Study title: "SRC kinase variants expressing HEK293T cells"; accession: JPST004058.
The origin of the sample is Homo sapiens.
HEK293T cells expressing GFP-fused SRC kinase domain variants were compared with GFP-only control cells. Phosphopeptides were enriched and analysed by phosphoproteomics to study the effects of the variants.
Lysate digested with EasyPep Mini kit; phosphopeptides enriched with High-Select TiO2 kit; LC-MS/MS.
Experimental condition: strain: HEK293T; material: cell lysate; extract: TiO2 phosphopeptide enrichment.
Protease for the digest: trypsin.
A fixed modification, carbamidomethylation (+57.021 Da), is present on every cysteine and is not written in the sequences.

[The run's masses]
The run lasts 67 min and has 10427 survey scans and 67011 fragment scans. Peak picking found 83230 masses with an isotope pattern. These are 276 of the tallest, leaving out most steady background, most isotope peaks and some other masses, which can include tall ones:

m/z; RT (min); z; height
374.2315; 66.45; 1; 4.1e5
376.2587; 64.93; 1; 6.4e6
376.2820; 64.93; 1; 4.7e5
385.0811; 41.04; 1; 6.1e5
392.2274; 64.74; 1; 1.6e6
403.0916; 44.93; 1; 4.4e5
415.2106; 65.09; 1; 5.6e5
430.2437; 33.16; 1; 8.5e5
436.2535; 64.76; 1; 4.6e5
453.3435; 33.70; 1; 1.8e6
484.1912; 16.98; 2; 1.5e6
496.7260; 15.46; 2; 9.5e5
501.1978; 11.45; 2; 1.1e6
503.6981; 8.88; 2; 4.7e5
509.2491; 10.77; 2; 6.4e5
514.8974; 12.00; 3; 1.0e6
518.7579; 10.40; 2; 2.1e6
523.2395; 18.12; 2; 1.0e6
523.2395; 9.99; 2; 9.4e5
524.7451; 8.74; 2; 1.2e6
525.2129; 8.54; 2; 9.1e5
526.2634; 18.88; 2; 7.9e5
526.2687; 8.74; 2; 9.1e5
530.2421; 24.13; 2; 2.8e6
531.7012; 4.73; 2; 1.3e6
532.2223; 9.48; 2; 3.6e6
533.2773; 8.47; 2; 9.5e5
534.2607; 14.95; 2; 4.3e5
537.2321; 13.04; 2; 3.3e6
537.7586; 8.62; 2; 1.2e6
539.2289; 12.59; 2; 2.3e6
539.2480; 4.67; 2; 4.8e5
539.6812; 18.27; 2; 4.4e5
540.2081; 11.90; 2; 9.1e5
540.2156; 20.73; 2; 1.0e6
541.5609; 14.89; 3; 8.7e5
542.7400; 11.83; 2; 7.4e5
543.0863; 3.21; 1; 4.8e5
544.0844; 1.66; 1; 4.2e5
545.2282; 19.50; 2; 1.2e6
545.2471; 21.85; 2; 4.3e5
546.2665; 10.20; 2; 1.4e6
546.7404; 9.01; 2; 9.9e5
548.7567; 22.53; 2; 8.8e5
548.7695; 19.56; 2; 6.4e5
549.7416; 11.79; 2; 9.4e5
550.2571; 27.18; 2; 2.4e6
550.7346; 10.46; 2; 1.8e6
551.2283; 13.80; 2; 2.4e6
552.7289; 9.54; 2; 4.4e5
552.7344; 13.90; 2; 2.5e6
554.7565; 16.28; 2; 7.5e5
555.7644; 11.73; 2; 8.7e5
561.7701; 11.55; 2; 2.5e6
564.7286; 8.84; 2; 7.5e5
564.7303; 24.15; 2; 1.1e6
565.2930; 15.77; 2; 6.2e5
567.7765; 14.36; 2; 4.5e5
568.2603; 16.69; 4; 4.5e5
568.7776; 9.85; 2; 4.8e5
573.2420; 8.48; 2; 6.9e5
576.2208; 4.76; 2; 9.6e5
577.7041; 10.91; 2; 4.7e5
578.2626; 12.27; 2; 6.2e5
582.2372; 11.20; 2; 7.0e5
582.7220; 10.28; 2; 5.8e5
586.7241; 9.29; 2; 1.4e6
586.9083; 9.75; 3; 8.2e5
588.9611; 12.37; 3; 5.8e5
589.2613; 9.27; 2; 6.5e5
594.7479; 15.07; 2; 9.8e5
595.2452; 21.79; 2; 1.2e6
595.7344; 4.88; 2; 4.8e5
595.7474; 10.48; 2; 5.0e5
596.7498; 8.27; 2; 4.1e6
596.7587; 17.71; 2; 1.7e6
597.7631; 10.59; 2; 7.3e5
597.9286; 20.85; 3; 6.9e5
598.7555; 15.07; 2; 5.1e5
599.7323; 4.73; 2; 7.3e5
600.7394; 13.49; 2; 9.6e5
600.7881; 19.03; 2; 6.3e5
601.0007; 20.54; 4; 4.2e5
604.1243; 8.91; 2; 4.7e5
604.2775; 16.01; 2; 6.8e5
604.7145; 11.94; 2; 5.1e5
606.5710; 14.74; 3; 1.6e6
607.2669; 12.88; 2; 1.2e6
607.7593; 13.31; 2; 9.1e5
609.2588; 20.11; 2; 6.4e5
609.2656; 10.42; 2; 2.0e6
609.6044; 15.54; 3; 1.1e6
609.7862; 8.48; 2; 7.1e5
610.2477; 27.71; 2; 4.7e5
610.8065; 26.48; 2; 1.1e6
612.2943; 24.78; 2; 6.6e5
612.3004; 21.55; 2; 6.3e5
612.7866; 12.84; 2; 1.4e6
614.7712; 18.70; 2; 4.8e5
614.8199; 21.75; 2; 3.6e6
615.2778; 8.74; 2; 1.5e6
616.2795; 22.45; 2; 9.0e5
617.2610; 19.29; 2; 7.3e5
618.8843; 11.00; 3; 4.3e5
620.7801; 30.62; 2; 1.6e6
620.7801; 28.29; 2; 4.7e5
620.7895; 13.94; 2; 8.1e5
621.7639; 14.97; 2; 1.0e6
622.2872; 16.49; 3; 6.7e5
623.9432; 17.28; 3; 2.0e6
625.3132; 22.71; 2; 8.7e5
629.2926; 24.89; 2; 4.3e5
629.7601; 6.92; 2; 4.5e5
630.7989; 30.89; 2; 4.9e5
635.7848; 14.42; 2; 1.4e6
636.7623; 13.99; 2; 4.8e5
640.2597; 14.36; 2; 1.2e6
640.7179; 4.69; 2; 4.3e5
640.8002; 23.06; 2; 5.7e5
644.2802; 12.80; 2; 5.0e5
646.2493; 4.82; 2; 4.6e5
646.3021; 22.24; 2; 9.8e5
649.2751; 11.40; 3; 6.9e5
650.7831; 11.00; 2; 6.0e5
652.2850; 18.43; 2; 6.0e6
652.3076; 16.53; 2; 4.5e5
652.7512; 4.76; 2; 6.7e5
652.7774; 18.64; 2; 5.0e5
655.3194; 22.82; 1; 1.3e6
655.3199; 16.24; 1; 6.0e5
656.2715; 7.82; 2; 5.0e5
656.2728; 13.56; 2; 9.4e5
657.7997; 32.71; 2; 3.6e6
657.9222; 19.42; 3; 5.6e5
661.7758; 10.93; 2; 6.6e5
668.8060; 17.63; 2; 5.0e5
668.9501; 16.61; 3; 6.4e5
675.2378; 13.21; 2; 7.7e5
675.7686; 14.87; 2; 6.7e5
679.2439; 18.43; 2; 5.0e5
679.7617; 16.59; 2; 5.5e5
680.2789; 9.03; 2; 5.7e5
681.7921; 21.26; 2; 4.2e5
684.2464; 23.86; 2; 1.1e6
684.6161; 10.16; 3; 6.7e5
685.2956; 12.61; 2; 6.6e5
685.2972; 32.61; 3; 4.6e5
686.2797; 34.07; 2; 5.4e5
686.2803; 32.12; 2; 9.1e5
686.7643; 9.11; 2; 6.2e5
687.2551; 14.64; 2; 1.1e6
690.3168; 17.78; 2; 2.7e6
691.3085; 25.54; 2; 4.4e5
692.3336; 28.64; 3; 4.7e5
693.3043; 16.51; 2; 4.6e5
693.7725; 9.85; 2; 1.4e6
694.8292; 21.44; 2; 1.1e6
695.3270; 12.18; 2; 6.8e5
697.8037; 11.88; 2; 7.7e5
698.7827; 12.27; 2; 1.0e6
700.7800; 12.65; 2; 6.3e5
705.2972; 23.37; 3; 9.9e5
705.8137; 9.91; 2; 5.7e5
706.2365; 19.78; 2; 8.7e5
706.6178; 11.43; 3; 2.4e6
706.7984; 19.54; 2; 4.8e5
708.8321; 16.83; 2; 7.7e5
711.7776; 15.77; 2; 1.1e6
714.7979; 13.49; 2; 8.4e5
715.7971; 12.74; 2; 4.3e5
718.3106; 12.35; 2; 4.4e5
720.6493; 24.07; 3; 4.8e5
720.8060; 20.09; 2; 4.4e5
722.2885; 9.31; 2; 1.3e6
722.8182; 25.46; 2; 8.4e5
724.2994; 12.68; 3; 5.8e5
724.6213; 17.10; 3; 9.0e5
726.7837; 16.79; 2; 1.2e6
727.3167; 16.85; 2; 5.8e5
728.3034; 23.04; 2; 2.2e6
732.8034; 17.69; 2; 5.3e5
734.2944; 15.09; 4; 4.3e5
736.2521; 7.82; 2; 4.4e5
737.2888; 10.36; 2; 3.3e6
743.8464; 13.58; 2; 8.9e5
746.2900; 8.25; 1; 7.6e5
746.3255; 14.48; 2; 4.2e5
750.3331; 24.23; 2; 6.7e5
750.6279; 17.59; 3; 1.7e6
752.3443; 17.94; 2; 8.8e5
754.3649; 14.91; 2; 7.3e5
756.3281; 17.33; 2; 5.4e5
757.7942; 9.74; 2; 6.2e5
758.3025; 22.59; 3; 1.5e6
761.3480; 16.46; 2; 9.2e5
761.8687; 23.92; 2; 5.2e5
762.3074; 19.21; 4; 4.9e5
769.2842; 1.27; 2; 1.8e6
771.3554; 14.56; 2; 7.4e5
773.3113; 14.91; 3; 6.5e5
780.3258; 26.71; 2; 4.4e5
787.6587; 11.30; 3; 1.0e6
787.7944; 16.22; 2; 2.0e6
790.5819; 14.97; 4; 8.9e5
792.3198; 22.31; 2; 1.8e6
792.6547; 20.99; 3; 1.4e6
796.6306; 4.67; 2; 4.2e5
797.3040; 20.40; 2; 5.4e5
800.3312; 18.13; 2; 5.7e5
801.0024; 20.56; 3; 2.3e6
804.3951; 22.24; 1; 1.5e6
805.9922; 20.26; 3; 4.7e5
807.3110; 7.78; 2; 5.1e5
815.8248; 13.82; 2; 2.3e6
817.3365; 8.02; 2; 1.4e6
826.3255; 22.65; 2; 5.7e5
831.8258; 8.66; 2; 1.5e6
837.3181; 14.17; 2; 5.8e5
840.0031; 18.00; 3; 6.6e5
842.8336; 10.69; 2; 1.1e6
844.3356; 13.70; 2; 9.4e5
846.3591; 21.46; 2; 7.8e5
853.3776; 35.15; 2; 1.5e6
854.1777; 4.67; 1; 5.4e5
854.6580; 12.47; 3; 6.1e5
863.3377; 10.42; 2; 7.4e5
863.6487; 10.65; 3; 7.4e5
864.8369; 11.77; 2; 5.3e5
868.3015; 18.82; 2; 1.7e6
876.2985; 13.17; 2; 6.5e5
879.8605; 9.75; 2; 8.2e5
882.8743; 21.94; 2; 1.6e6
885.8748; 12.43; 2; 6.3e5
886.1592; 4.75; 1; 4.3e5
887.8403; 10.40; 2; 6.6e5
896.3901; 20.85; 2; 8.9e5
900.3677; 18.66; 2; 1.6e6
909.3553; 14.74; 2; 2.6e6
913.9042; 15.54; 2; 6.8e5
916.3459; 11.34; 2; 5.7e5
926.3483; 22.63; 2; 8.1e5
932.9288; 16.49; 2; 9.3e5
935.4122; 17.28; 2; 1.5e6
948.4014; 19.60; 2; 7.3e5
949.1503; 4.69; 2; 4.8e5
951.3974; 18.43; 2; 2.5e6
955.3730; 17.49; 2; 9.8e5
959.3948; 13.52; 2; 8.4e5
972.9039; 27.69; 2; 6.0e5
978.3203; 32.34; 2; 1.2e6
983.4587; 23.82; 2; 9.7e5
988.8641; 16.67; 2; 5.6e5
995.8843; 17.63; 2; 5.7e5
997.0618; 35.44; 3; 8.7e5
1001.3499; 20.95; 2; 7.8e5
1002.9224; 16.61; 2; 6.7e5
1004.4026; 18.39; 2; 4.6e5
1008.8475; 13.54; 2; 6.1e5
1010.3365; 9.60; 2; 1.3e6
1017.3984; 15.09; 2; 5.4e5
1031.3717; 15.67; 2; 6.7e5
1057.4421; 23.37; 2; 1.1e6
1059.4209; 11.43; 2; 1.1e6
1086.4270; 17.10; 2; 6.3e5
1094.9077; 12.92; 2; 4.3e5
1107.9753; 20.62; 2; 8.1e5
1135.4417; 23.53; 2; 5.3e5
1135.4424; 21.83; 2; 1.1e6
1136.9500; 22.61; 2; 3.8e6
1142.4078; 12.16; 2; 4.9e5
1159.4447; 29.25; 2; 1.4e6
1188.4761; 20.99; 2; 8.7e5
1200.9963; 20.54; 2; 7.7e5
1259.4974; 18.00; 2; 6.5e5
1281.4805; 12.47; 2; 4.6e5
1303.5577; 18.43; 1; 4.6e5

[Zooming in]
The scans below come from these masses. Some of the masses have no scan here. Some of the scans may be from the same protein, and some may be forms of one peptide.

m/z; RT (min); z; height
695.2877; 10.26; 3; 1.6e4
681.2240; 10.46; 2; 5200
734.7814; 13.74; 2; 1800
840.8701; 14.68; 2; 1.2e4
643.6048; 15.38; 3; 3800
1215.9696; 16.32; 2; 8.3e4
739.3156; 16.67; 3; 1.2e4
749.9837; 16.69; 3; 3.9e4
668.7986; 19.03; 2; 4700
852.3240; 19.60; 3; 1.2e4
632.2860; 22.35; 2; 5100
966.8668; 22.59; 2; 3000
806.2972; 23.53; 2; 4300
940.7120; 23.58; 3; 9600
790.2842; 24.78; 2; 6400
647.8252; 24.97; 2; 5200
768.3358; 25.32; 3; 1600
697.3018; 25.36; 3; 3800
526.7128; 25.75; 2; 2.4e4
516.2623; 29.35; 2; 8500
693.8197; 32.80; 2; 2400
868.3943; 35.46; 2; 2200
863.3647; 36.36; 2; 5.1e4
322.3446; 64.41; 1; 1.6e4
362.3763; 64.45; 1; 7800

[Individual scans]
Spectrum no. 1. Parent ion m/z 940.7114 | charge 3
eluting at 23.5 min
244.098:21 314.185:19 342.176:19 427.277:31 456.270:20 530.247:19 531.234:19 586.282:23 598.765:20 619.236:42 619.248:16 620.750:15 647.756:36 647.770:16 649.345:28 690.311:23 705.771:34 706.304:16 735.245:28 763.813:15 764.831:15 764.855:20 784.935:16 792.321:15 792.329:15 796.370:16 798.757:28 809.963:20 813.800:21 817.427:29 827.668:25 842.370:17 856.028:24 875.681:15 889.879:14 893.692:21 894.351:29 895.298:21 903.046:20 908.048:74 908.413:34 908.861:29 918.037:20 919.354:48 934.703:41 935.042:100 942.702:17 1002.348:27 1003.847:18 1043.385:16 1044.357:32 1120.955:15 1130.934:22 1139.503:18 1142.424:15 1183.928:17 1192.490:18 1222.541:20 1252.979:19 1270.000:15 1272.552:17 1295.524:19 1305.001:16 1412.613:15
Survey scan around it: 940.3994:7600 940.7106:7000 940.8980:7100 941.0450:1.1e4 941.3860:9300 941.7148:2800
Possible sequences:
- AAAAGLGHPAS(+79.97)PGGSEDGPPGS(+79.97)EEEDAAR (80%)
- AAAAGLGHPASPGGS(+79.97)EDGPPGS(+79.97)EEEDAAR (10%)
Peak labels (top candidate): {"314.185": "a5", "342.176": "b5", "598.765": "y12-H3PO4++", "619.236": "y11++", "647.756": "y12++", "649.345": "b8", "690.311": "y6", "706.304": "b16++", "763.813": "b17++", "792.329": "b18++", "817.427": "b10", "908.048": "precursor-H3PO4+++", "934.703": "precursor-H2O+++", "935.042": "precursor-NH3+++", "1002.348": "y19++", "1043.385": "y9", "1139.503": "y11-H3PO4"}

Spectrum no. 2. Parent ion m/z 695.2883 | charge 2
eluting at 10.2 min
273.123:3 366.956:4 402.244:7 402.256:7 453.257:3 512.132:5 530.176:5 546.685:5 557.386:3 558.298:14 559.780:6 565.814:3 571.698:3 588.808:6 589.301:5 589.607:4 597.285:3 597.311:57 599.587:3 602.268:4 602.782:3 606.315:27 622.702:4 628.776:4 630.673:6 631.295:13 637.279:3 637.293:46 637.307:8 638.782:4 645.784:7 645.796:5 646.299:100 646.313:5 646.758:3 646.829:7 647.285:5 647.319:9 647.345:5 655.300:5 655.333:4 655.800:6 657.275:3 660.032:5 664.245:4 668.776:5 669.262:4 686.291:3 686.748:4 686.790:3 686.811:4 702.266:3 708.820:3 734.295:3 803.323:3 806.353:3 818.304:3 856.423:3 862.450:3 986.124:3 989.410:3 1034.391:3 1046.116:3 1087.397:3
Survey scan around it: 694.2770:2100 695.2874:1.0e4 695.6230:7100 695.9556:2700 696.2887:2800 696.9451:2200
Possible sequences:
- SHRS(+79.97)SVS(+79.97)SVGAR (30%)
- S(+79.97)HRSSVS(+79.97)SVGAR (15%)
- SHRS(+79.97)SVSS(+79.97)VGAR (15%)
- SHRSS(+79.97)VS(+79.97)SVGAR (10%)
- none of these (30%)
Peak labels (top candidate): {"402.244": "y4", "558.298": "y6-H3PO4", "602.782": "y11-H3PO4++", "646.299": "precursor-H3PO4++", "686.291": "precursor-H2O++", "686.790": "precursor-H2O++ 13C", "734.295": "b6", "803.323": "b7-H3PO4", "989.410": "b9-H3PO4", "1087.397": "b9"}

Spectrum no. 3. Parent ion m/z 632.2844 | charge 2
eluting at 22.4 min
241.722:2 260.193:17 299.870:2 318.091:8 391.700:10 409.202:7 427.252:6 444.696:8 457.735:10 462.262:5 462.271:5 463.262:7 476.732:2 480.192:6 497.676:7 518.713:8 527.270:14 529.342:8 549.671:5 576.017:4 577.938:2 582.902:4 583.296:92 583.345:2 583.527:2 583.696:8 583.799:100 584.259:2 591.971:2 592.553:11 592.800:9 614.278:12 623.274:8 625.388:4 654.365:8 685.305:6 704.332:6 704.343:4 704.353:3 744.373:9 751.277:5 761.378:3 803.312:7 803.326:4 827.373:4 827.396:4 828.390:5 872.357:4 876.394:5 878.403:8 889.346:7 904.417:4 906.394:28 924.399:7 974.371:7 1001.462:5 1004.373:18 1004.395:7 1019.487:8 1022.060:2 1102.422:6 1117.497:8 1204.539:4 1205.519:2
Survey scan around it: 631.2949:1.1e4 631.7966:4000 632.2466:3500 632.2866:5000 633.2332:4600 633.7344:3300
Possible sequences:
- RLS(+79.97)YSDSDLK (85%)
- RLSYS(+79.97)DSDLK (15%)
Peak labels (top candidate): {"260.193": "y2", "318.091": "internal DSD", "409.202": "a3", "462.262": "y4", "583.296": "precursor-H3PO4++", "623.274": "precursor-H2O++", "704.332": "b6-H3PO4", "827.373": "y7", "889.346": "b7", "906.394": "b8-H3PO4", "1004.373": "b8", "1019.487": "b9-H3PO4"}

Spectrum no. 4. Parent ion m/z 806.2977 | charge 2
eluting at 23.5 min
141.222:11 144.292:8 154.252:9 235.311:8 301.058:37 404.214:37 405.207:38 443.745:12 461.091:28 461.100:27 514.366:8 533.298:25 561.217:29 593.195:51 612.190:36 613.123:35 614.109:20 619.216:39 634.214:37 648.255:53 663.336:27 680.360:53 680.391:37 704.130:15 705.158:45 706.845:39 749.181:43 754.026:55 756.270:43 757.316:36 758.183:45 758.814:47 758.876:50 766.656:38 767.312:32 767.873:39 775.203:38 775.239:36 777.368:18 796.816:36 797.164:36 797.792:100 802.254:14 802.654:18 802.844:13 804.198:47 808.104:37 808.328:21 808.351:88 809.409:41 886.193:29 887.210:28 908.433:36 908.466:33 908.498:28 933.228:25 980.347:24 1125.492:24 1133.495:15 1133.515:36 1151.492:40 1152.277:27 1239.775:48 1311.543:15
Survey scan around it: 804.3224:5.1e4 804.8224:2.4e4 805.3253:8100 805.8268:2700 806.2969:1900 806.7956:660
Possible sequences:
- GY(+79.97)CY(+79.97)VEFKEEK (99%)
Peak labels: {"301.058": "b2", "405.207": "y6++", "461.091": "b3", "533.298": "y4", "619.216": "internal Y(+79.97)VEF", "663.336": "y5-NH3", "680.360": "y5", "704.130": "b4", "757.316": "precursor-H3PO4++", "797.792": "precursor-NH3++", "809.409": "y6", "908.466": "y7", "1133.495": "y8-H2O", "1151.492": "y8", "1311.543": "y9"}

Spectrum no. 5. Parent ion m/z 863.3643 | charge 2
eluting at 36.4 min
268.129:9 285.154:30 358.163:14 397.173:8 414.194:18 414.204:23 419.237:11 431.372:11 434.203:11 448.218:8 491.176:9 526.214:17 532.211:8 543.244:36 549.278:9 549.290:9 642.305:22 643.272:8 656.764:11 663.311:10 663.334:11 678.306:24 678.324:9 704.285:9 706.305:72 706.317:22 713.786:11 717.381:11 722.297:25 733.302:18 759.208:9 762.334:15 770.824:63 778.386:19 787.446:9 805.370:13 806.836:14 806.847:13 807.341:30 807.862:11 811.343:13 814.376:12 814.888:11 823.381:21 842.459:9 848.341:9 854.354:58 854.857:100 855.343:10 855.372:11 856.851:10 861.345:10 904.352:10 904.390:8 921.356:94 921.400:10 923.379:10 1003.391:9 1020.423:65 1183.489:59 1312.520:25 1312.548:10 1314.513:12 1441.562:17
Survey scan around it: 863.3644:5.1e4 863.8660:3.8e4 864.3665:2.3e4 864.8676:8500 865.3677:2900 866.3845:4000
Possible sequences:
- NAVEEYVY(+79.97)EMRDK (99%)
Peak labels: {"268.129": "b3-NH3", "285.154": "b3", "358.163": "internal VEE", "397.173": "b4-NH3", "414.194": "b4", "526.214": "b5-NH3", "543.244": "b5", "549.278": "y4", "656.764": "y9++", "678.306": "a6", "678.324": "y5", "706.305": "b6", "770.824": "y11++", "805.370": "b7", "814.376": "precursor-H3PO4++", "854.354": "precursor-H2O++", "854.857": "precursor-NH3++", "921.356": "y6", "1003.391": "y7-NH3", "1020.423": "y7", "1183.489": "y8", "1312.520": "y9", "1441.562": "y10"}

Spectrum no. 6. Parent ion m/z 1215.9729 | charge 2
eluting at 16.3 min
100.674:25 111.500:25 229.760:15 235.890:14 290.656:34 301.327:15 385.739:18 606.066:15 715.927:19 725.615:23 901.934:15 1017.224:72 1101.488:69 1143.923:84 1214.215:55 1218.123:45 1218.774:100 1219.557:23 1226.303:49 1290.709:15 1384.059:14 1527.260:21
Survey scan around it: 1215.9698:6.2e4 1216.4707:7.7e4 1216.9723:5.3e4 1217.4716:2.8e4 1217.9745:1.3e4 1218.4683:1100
Possible sequences: unidentified

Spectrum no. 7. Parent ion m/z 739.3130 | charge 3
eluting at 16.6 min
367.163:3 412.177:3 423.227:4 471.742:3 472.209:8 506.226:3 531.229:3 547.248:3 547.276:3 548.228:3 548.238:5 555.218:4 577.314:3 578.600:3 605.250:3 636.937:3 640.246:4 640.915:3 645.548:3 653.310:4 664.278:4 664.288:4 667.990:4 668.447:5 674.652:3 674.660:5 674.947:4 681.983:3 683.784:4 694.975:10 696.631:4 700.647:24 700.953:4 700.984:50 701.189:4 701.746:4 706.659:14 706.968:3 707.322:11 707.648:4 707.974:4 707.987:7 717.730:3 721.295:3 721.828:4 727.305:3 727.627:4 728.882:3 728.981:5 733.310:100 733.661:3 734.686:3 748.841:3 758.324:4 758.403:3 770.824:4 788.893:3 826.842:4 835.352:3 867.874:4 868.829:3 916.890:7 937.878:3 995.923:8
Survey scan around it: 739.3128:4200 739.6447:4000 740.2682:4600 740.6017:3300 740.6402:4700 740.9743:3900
Possible sequences:
- EPSAYQSSTRS(+79.97)PS(+79.97)PYSRR (25%)
- EPSAYQSSTRS(+79.97)PSPY(+79.97)SRR (20%)
- EPSAYQSSTRS(+79.97)PSPYS(+79.97)RR (15%)
- EPSAYQSSTRSPS(+79.97)PY(+79.97)SRR (15%)
- none of these (25%)
Peak labels (top candidate): {"367.163": "b4-H2O", "506.226": "y8-H3PO4++", "548.238": "b5", "555.218": "y8++", "683.784": "y10++", "706.659": "precursor-H3PO4+++", "721.828": "y12-H3PO4++", "727.305": "y11++", "733.310": "precursor-H2O+++", "770.824": "y12++"}

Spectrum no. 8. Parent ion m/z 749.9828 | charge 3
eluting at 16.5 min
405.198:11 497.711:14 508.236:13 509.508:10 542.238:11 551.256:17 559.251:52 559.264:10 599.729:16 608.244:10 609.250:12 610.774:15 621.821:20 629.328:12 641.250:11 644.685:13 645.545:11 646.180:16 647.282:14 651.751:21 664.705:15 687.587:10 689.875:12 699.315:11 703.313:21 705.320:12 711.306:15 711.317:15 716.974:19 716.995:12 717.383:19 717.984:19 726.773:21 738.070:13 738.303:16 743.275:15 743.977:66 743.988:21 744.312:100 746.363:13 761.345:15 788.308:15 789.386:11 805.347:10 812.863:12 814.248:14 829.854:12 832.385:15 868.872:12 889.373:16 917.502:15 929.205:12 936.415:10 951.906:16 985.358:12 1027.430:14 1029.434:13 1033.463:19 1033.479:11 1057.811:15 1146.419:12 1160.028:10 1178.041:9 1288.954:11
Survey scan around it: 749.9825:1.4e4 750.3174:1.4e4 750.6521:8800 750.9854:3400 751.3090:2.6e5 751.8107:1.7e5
Possible sequences:
- GHTDTEGRPPS(+79.97)PPPTST(+79.97)PEK (40%)
- GHTDTEGRPPS(+79.97)PPPTS(+79.97)TPEK (25%)
- GHTDTEGRPPS(+79.97)PPPT(+79.97)STPEK (20%)
- none of these (15%)
Peak labels (top candidate): {"508.236": "y9-H2O++", "559.251": "b11-H3PO4++", "599.729": "b11-NH3++", "608.244": "b11++", "641.250": "b6", "743.977": "precursor-H2O+++", "744.312": "precursor-NH3+++", "868.872": "y15++", "889.373": "b17-H3PO4++", "936.415": "y8", "1027.430": "y18++", "1033.463": "y9"}

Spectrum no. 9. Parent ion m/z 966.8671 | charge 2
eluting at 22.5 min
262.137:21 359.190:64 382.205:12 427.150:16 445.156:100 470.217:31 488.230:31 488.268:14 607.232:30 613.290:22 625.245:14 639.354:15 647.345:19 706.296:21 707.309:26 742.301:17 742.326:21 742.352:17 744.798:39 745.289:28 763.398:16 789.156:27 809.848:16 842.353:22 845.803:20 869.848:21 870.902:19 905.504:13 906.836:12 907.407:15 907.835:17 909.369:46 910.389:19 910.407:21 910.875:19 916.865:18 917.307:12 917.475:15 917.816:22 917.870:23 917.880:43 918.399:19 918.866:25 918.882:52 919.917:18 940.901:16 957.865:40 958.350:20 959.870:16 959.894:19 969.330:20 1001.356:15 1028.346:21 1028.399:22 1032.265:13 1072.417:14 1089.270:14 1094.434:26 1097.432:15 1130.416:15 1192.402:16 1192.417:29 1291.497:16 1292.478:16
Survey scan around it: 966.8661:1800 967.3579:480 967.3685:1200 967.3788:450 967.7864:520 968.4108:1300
Possible sequences:
- EGEEPTVYS(+79.97)DEEEPKD (65%)
- none of these (35%)
Peak labels: {"262.137": "y2", "359.190": "y3", "427.150": "b4-H2O", "445.156": "b4", "470.217": "y4-H2O", "488.230": "y4", "625.245": "b6-H2O", "742.326": "b7", "744.798": "y12++", "917.880": "precursor-H3PO4++", "957.865": "precursor-H2O++", "958.350": "precursor-NH3++", "1028.346": "y8"}

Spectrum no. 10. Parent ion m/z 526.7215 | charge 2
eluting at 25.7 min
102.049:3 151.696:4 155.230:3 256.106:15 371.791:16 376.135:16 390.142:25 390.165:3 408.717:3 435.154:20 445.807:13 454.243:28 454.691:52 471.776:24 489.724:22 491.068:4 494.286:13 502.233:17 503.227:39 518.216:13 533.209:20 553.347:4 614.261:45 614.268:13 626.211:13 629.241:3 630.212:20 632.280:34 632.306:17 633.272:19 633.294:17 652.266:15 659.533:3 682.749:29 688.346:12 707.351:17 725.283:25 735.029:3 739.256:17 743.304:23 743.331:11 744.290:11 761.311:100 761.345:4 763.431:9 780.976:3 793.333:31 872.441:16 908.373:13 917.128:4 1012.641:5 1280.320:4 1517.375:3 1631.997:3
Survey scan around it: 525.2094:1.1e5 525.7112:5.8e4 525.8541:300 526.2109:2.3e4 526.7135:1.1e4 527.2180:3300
Possible sequences:
- GSFEEIY(+79.97)K (99%)
Peak labels: {"390.142": "y2", "454.691": "y6++", "503.227": "y3", "518.216": "precursor-NH3++", "614.261": "y4-H2O", "632.280": "y4", "743.304": "y5-H2O", "744.290": "y5-NH3", "761.311": "y5", "908.373": "y6"}

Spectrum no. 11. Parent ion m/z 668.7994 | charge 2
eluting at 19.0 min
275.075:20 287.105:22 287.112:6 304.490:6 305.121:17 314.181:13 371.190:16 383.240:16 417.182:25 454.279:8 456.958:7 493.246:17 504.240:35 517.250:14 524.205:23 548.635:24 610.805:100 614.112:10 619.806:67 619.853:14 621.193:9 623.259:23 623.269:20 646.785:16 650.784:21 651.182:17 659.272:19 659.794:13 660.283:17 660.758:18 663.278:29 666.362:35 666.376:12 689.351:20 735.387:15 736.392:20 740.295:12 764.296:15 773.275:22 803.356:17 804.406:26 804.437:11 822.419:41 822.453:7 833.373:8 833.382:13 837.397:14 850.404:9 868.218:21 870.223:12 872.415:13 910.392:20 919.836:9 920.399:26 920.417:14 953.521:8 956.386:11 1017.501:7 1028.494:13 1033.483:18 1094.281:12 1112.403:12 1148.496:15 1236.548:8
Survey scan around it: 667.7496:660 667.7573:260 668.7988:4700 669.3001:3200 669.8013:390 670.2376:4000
Possible sequences:
- TSDISS(+79.97)PIGSHR (85%)
- none of these (15%)
Peak labels: {"417.182": "y7++", "504.240": "b5", "517.250": "y9++", "619.806": "precursor-H3PO4++", "659.794": "precursor-H2O++", "660.283": "precursor-NH3++", "666.362": "y6", "735.387": "y7-H3PO4", "822.419": "y8-H3PO4", "833.373": "y7", "920.399": "y8", "1033.483": "y9", "1148.496": "y10"}

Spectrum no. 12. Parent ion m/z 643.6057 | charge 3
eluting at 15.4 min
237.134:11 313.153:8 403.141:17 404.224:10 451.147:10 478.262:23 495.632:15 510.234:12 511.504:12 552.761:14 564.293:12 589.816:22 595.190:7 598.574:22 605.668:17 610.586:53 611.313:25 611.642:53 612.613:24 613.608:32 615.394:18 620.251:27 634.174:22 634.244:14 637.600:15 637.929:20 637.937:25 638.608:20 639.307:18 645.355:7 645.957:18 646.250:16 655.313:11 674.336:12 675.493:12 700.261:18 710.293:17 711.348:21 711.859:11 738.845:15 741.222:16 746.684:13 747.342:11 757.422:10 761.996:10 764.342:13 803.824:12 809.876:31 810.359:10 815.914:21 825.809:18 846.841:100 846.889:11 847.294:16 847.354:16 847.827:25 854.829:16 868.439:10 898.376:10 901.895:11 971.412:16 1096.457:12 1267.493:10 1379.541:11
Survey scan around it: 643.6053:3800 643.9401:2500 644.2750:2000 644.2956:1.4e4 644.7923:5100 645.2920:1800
Possible sequences:
- VHSGEKPY(+79.97)ECQLCGGK (90%)
Peak labels: {"237.134": "b2", "510.234": "b5", "610.586": "y15+++", "634.244": "b10++", "637.600": "precursor-H2O+++", "637.929": "precursor-NH3+++", "637.937": "precursor-H2O+++ 13C", "646.250": "y10++", "710.293": "y11++", "846.841": "y14++", "854.829": "b14-NH3++", "1267.493": "b10"}

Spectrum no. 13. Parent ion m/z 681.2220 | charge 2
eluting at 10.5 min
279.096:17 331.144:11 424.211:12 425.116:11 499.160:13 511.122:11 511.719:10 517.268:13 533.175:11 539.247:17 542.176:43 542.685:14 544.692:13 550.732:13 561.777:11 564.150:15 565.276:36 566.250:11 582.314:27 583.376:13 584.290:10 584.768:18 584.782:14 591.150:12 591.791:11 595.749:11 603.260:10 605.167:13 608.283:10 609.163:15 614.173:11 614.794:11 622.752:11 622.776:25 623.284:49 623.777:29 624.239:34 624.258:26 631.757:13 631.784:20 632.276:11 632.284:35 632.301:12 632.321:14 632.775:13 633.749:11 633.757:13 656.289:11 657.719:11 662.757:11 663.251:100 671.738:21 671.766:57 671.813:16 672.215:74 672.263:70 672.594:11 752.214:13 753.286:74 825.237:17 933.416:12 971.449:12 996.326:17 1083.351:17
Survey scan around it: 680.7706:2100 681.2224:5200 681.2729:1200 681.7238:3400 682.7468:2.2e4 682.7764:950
Possible sequences:
- YDSY(+79.97)ESCDSR (98%)
Peak labels: {"279.096": "b2", "533.175": "y8-H2O++", "542.176": "y8++", "591.150": "b4-H2O", "609.163": "b4", "624.239": "y5", "672.215": "precursor-H2O++", "753.286": "y6", "825.237": "b6", "996.326": "y7", "1083.351": "y8"}

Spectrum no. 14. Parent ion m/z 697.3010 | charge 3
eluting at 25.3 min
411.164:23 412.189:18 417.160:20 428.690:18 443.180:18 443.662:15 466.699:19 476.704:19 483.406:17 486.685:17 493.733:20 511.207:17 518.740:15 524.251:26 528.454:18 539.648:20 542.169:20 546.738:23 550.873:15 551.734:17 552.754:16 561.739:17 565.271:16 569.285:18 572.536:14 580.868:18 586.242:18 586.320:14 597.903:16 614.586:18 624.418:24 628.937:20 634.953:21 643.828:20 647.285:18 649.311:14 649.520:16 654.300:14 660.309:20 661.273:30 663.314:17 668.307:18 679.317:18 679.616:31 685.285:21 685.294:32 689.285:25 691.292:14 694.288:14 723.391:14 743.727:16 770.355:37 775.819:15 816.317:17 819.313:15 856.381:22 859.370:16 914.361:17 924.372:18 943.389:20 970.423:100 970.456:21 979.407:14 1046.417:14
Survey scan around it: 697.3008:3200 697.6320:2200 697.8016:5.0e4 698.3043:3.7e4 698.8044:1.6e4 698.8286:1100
Possible sequences:
- STPSHGSVS(+79.97)SLNSTGSLS(+79.97)PK (20%)
- STPSHGS(+79.97)VSSLNSTGSLS(+79.97)PK (20%)
- S(+79.97)TPSHGSVSSLNSTGSLS(+79.97)PK (15%)
- ST(+79.97)PSHGSVSSLNSTGSLS(+79.97)PK (10%)
- none of these (35%)
Peak labels (top candidate): {"411.164": "y3", "428.690": "y8++", "476.704": "y9-H2O++", "524.251": "y4", "551.734": "b11-H2O++", "565.271": "internal PSHGSV", "661.273": "b13++", "668.307": "y6", "691.292": "precursor-H2O+++", "856.381": "y8", "859.370": "y16++", "970.423": "y9"}

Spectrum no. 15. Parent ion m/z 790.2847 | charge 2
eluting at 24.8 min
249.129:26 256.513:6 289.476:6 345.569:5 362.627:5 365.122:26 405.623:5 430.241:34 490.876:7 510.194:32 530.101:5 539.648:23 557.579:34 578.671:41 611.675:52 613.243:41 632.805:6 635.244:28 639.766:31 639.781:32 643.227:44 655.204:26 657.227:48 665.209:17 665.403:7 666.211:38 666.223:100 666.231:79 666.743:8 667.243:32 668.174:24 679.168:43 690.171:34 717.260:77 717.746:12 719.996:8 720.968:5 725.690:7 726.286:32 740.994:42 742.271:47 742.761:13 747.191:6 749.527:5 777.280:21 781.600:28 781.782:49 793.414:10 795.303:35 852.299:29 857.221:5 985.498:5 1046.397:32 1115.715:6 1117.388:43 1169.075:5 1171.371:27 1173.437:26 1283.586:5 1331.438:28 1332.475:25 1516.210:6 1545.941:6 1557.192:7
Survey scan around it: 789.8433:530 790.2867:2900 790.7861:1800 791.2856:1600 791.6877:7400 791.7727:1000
Possible sequences:
- FTCGFDGCGSTY(+79.97)K (85%)
- none of these (15%)
Peak labels: {"613.243": "b5", "635.244": "y5", "657.227": "y11-H2O++", "666.223": "y11++", "852.299": "y7", "1331.438": "y11"}

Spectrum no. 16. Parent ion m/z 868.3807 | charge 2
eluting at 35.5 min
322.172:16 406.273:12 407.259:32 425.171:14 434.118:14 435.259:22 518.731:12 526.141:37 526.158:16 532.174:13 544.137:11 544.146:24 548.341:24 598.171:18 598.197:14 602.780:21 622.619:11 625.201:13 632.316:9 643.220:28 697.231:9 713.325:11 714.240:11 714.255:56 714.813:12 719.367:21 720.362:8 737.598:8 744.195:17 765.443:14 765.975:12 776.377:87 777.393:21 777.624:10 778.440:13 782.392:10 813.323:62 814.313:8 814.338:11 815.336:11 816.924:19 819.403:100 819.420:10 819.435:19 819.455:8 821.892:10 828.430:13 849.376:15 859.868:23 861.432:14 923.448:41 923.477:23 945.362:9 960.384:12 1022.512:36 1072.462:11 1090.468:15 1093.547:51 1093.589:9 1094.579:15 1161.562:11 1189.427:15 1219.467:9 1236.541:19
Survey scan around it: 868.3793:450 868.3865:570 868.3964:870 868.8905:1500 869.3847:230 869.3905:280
Possible sequences:
- Y(+79.97)DGQVAVFGSDLQEK (99%)
Peak labels: {"526.141": "b4-H2O", "544.146": "b4", "625.201": "b5-H2O", "632.316": "y5", "643.220": "b5", "697.231": "b6-NH3", "714.255": "b6", "719.367": "y6", "776.377": "y7", "813.323": "b7", "819.403": "precursor-H3PO4++", "859.868": "precursor-NH3++", "923.448": "y8", "960.384": "b8", "1022.512": "y9", "1093.547": "y10", "1219.467": "b11"}

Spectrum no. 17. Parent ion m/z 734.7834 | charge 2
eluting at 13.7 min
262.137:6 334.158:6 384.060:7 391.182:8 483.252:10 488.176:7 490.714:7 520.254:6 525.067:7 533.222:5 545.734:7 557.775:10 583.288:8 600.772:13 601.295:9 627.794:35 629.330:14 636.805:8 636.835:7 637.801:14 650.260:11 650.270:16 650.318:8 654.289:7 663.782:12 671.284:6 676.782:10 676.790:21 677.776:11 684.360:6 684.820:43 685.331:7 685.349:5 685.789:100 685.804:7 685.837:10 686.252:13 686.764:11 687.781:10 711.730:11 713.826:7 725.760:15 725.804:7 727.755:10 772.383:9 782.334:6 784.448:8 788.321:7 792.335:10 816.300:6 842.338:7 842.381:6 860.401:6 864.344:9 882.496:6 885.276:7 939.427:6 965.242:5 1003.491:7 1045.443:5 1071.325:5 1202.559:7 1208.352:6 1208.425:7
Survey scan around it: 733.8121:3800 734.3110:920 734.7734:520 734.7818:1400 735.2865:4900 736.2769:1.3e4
Possible sequences:
- TNNVS(+79.97)EHEDTDK (30%)
- TNNVSEHEDT(+79.97)DK (20%)
- T(+79.97)NNVSEHEDTDK (10%)
- none of these (40%)
Peak labels (top candidate): {"262.137": "y2", "685.789": "precursor-H3PO4++"}

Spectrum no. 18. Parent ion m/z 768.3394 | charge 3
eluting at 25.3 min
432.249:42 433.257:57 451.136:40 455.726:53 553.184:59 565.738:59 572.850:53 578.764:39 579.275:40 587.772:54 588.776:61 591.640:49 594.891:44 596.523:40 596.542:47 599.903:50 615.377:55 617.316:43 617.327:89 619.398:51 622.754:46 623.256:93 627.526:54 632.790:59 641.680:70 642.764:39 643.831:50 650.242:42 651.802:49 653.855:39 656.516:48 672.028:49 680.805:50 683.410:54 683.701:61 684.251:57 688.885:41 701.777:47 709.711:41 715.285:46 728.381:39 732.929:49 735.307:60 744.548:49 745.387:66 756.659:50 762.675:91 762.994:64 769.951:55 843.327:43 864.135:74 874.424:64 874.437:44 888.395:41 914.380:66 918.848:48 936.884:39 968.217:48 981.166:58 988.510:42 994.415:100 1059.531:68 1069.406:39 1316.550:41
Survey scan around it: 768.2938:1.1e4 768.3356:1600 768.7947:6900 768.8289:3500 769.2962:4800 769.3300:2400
Possible sequences:
- RDSLGAY(+79.97)ASQDANEQGQDLGK (90%)
Peak labels: {"432.249": "y4", "578.764": "y11-H2O++", "587.772": "y11++", "617.327": "y6", "622.754": "b11++", "651.802": "y12++", "715.285": "b13++", "745.387": "y7", "874.424": "y8", "914.380": "b8"}

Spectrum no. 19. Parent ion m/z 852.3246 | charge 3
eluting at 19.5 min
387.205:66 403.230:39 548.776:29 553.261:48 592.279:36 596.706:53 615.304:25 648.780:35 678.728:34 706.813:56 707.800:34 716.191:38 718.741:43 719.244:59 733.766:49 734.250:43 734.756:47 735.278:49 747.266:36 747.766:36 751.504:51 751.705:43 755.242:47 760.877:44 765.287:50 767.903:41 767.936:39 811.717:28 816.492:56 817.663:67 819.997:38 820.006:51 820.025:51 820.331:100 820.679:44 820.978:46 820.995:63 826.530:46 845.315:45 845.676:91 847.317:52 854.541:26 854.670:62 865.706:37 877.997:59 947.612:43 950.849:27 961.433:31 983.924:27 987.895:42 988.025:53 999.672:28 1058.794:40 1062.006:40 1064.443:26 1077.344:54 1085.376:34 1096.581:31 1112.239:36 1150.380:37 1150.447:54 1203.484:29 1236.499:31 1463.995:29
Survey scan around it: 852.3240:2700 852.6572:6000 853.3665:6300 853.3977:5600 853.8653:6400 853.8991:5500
Possible sequences: not identified

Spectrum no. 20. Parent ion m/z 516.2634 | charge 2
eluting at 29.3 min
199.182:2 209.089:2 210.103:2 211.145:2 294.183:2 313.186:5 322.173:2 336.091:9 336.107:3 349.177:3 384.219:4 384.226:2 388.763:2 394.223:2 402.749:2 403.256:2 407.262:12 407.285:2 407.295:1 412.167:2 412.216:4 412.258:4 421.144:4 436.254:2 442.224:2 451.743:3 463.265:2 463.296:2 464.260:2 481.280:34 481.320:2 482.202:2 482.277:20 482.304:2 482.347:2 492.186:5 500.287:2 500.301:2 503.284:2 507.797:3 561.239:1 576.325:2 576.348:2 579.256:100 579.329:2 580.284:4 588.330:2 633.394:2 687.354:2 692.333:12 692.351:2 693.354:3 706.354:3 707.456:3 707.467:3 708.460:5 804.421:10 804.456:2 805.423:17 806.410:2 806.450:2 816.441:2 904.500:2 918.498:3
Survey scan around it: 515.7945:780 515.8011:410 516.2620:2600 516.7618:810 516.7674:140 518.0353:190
Possible sequences:
- EPLIPAS(+79.97)PK (99%)
Peak labels: {"211.145": "internal PL", "313.186": "y3-H3PO4", "322.173": "b3-H2O", "384.226": "y4-H3PO4", "402.749": "y8-H3PO4++", "451.743": "y8++", "481.280": "y5-H3PO4", "482.202": "y4", "561.239": "y5-H2O", "579.256": "y5", "692.333": "y6", "805.423": "y7"}

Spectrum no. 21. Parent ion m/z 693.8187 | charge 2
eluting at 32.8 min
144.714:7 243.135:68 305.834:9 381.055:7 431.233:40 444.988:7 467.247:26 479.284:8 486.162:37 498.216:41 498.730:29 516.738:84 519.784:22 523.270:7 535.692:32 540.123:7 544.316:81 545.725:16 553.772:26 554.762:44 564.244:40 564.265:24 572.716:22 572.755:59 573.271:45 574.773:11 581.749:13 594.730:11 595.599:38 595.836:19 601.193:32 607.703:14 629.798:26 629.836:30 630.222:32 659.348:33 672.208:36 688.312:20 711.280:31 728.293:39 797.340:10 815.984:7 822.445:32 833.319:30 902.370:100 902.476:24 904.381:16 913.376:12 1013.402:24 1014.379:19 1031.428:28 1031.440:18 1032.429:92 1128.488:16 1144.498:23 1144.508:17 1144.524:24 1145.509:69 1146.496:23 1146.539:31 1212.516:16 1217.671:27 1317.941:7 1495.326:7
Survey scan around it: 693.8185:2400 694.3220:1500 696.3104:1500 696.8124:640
Possible sequences:
- ELLEY(+79.97)DLQQR (99%)
Peak labels: {"243.135": "b2", "431.233": "y3", "467.247": "b4-H2O", "486.162": "internal LEY(+79.97)", "544.316": "y4", "564.244": "y8-NH3++", "572.755": "y8++", "601.193": "internal LEY(+79.97)D", "659.348": "y5", "728.293": "b5", "902.370": "y6", "1013.402": "y7-H2O", "1014.379": "y7-NH3", "1031.428": "y7", "1144.508": "y8", "1212.516": "b9"}

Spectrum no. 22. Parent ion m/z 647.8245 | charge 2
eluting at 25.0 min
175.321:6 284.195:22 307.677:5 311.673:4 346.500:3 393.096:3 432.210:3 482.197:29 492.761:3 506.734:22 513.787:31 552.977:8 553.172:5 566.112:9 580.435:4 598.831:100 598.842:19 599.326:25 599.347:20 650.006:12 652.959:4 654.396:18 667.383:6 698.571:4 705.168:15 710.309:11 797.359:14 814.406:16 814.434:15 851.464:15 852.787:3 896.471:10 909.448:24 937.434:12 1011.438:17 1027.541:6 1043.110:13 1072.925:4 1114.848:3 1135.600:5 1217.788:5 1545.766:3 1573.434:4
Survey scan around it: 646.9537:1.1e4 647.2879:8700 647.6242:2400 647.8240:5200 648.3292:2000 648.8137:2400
Possible sequences:
- GLLVDRPS(+79.97)ETK (60%)
- GLLVDRPSET(+79.97)K (35%)
Peak labels (top candidate): {"284.195": "b3", "513.787": "y9-H3PO4++", "598.831": "precursor-H3PO4++", "654.396": "b6", "797.359": "y6", "814.406": "y7-H3PO4", "1011.438": "y8"}

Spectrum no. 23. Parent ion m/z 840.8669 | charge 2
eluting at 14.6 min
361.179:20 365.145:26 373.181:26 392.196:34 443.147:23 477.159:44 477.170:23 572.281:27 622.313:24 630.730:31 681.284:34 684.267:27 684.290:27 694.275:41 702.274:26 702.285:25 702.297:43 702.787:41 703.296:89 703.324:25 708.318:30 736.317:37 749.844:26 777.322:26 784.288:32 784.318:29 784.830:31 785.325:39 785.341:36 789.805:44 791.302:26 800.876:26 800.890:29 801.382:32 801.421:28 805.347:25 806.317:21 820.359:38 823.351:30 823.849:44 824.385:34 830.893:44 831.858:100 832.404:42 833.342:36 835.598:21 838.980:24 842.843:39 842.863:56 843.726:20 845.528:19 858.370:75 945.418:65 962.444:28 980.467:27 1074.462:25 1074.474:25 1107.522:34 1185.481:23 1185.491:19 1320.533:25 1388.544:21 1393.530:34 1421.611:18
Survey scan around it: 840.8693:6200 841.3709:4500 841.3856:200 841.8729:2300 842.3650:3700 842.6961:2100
Possible sequences:
- LYNSEESRPY(+79.97)TNK (90%)
Peak labels: {"365.145": "internal YNS", "373.181": "b3-H2O", "684.267": "y5-H2O", "694.275": "y11-NH3++", "702.285": "y5", "702.787": "y11++", "708.318": "a6", "736.317": "b6", "784.318": "y12++", "805.347": "b7-H2O", "806.317": "b7-NH3", "823.351": "b7", "831.858": "precursor-H2O++", "858.370": "y6", "945.418": "y7", "1074.462": "y8", "1185.491": "y9-H2O"}

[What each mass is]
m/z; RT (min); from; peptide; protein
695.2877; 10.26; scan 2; SHRS(+79.97)SVS(+79.97)SVGAR (only a guess); FRMD8P1 (or a close relative), if the peptide is right
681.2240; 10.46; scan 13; YDSY(+79.97)ESCDSR; AKAP8L
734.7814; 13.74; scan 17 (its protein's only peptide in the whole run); TNNVS(+79.97)EHEDTDK (only a guess); COPB1, if the peptide is right (rests on one peptide)
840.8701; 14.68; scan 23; LYNSEESRPY(+79.97)TNK; CDK12
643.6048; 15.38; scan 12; VHSGEKPY(+79.97)ECQLCGGK; HIC2
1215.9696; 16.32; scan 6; unassigned; -
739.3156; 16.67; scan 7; EPSAYQSSTRS(+79.97)PS(+79.97)PYSRR (only a guess); CDK12, if the peptide is right
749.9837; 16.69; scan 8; GHTDTEGRPPS(+79.97)PPPTST(+79.97)PEK (site uncertain); HSF1
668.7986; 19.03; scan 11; TSDISS(+79.97)PIGSHR; RLF
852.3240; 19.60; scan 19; unassigned; -
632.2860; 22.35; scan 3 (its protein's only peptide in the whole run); RLS(+79.97)YSDSDLK (site uncertain); PTPDC1 (rests on one peptide)
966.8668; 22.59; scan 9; EGEEPTVYS(+79.97)DEEEPKD (uncertain); PGRMC1, if the peptide is right
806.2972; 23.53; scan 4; GY(+79.97)CY(+79.97)VEFKEEK; SART3
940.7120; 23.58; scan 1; AAAAGLGHPAS(+79.97)PGGSEDGPPGS(+79.97)EEEDAAR (site uncertain); ARID3A
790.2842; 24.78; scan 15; FTCGFDGCGSTY(+79.97)K; RLF
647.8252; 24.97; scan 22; GLLVDRPS(+79.97)ETK (site uncertain); ACIN1
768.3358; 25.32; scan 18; RDSLGAY(+79.97)ASQDANEQGQDLGK; TNKS1BP1
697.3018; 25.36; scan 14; STPSHGSVS(+79.97)SLNSTGSLS(+79.97)PK (only a guess); EPS15L1, if the peptide is right
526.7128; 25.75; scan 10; GSFEEIY(+79.97)K; RRAS2
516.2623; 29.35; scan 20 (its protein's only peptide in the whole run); EPLIPAS(+79.97)PK; FHOD1 (rests on one peptide)
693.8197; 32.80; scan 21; ELLEY(+79.97)DLQQR; UBR4
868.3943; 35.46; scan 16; Y(+79.97)DGQVAVFGSDLQEK; UBA1
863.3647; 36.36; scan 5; NAVEEYVY(+79.97)EMRDK; HSPA4
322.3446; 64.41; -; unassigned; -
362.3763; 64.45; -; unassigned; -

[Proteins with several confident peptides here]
- Scans 11 and 15: 2 peptides of Zinc finger protein Rlf (RLF, Q13129). These scans cover residues 954-966 and 1268-1279 of its 1914 residues.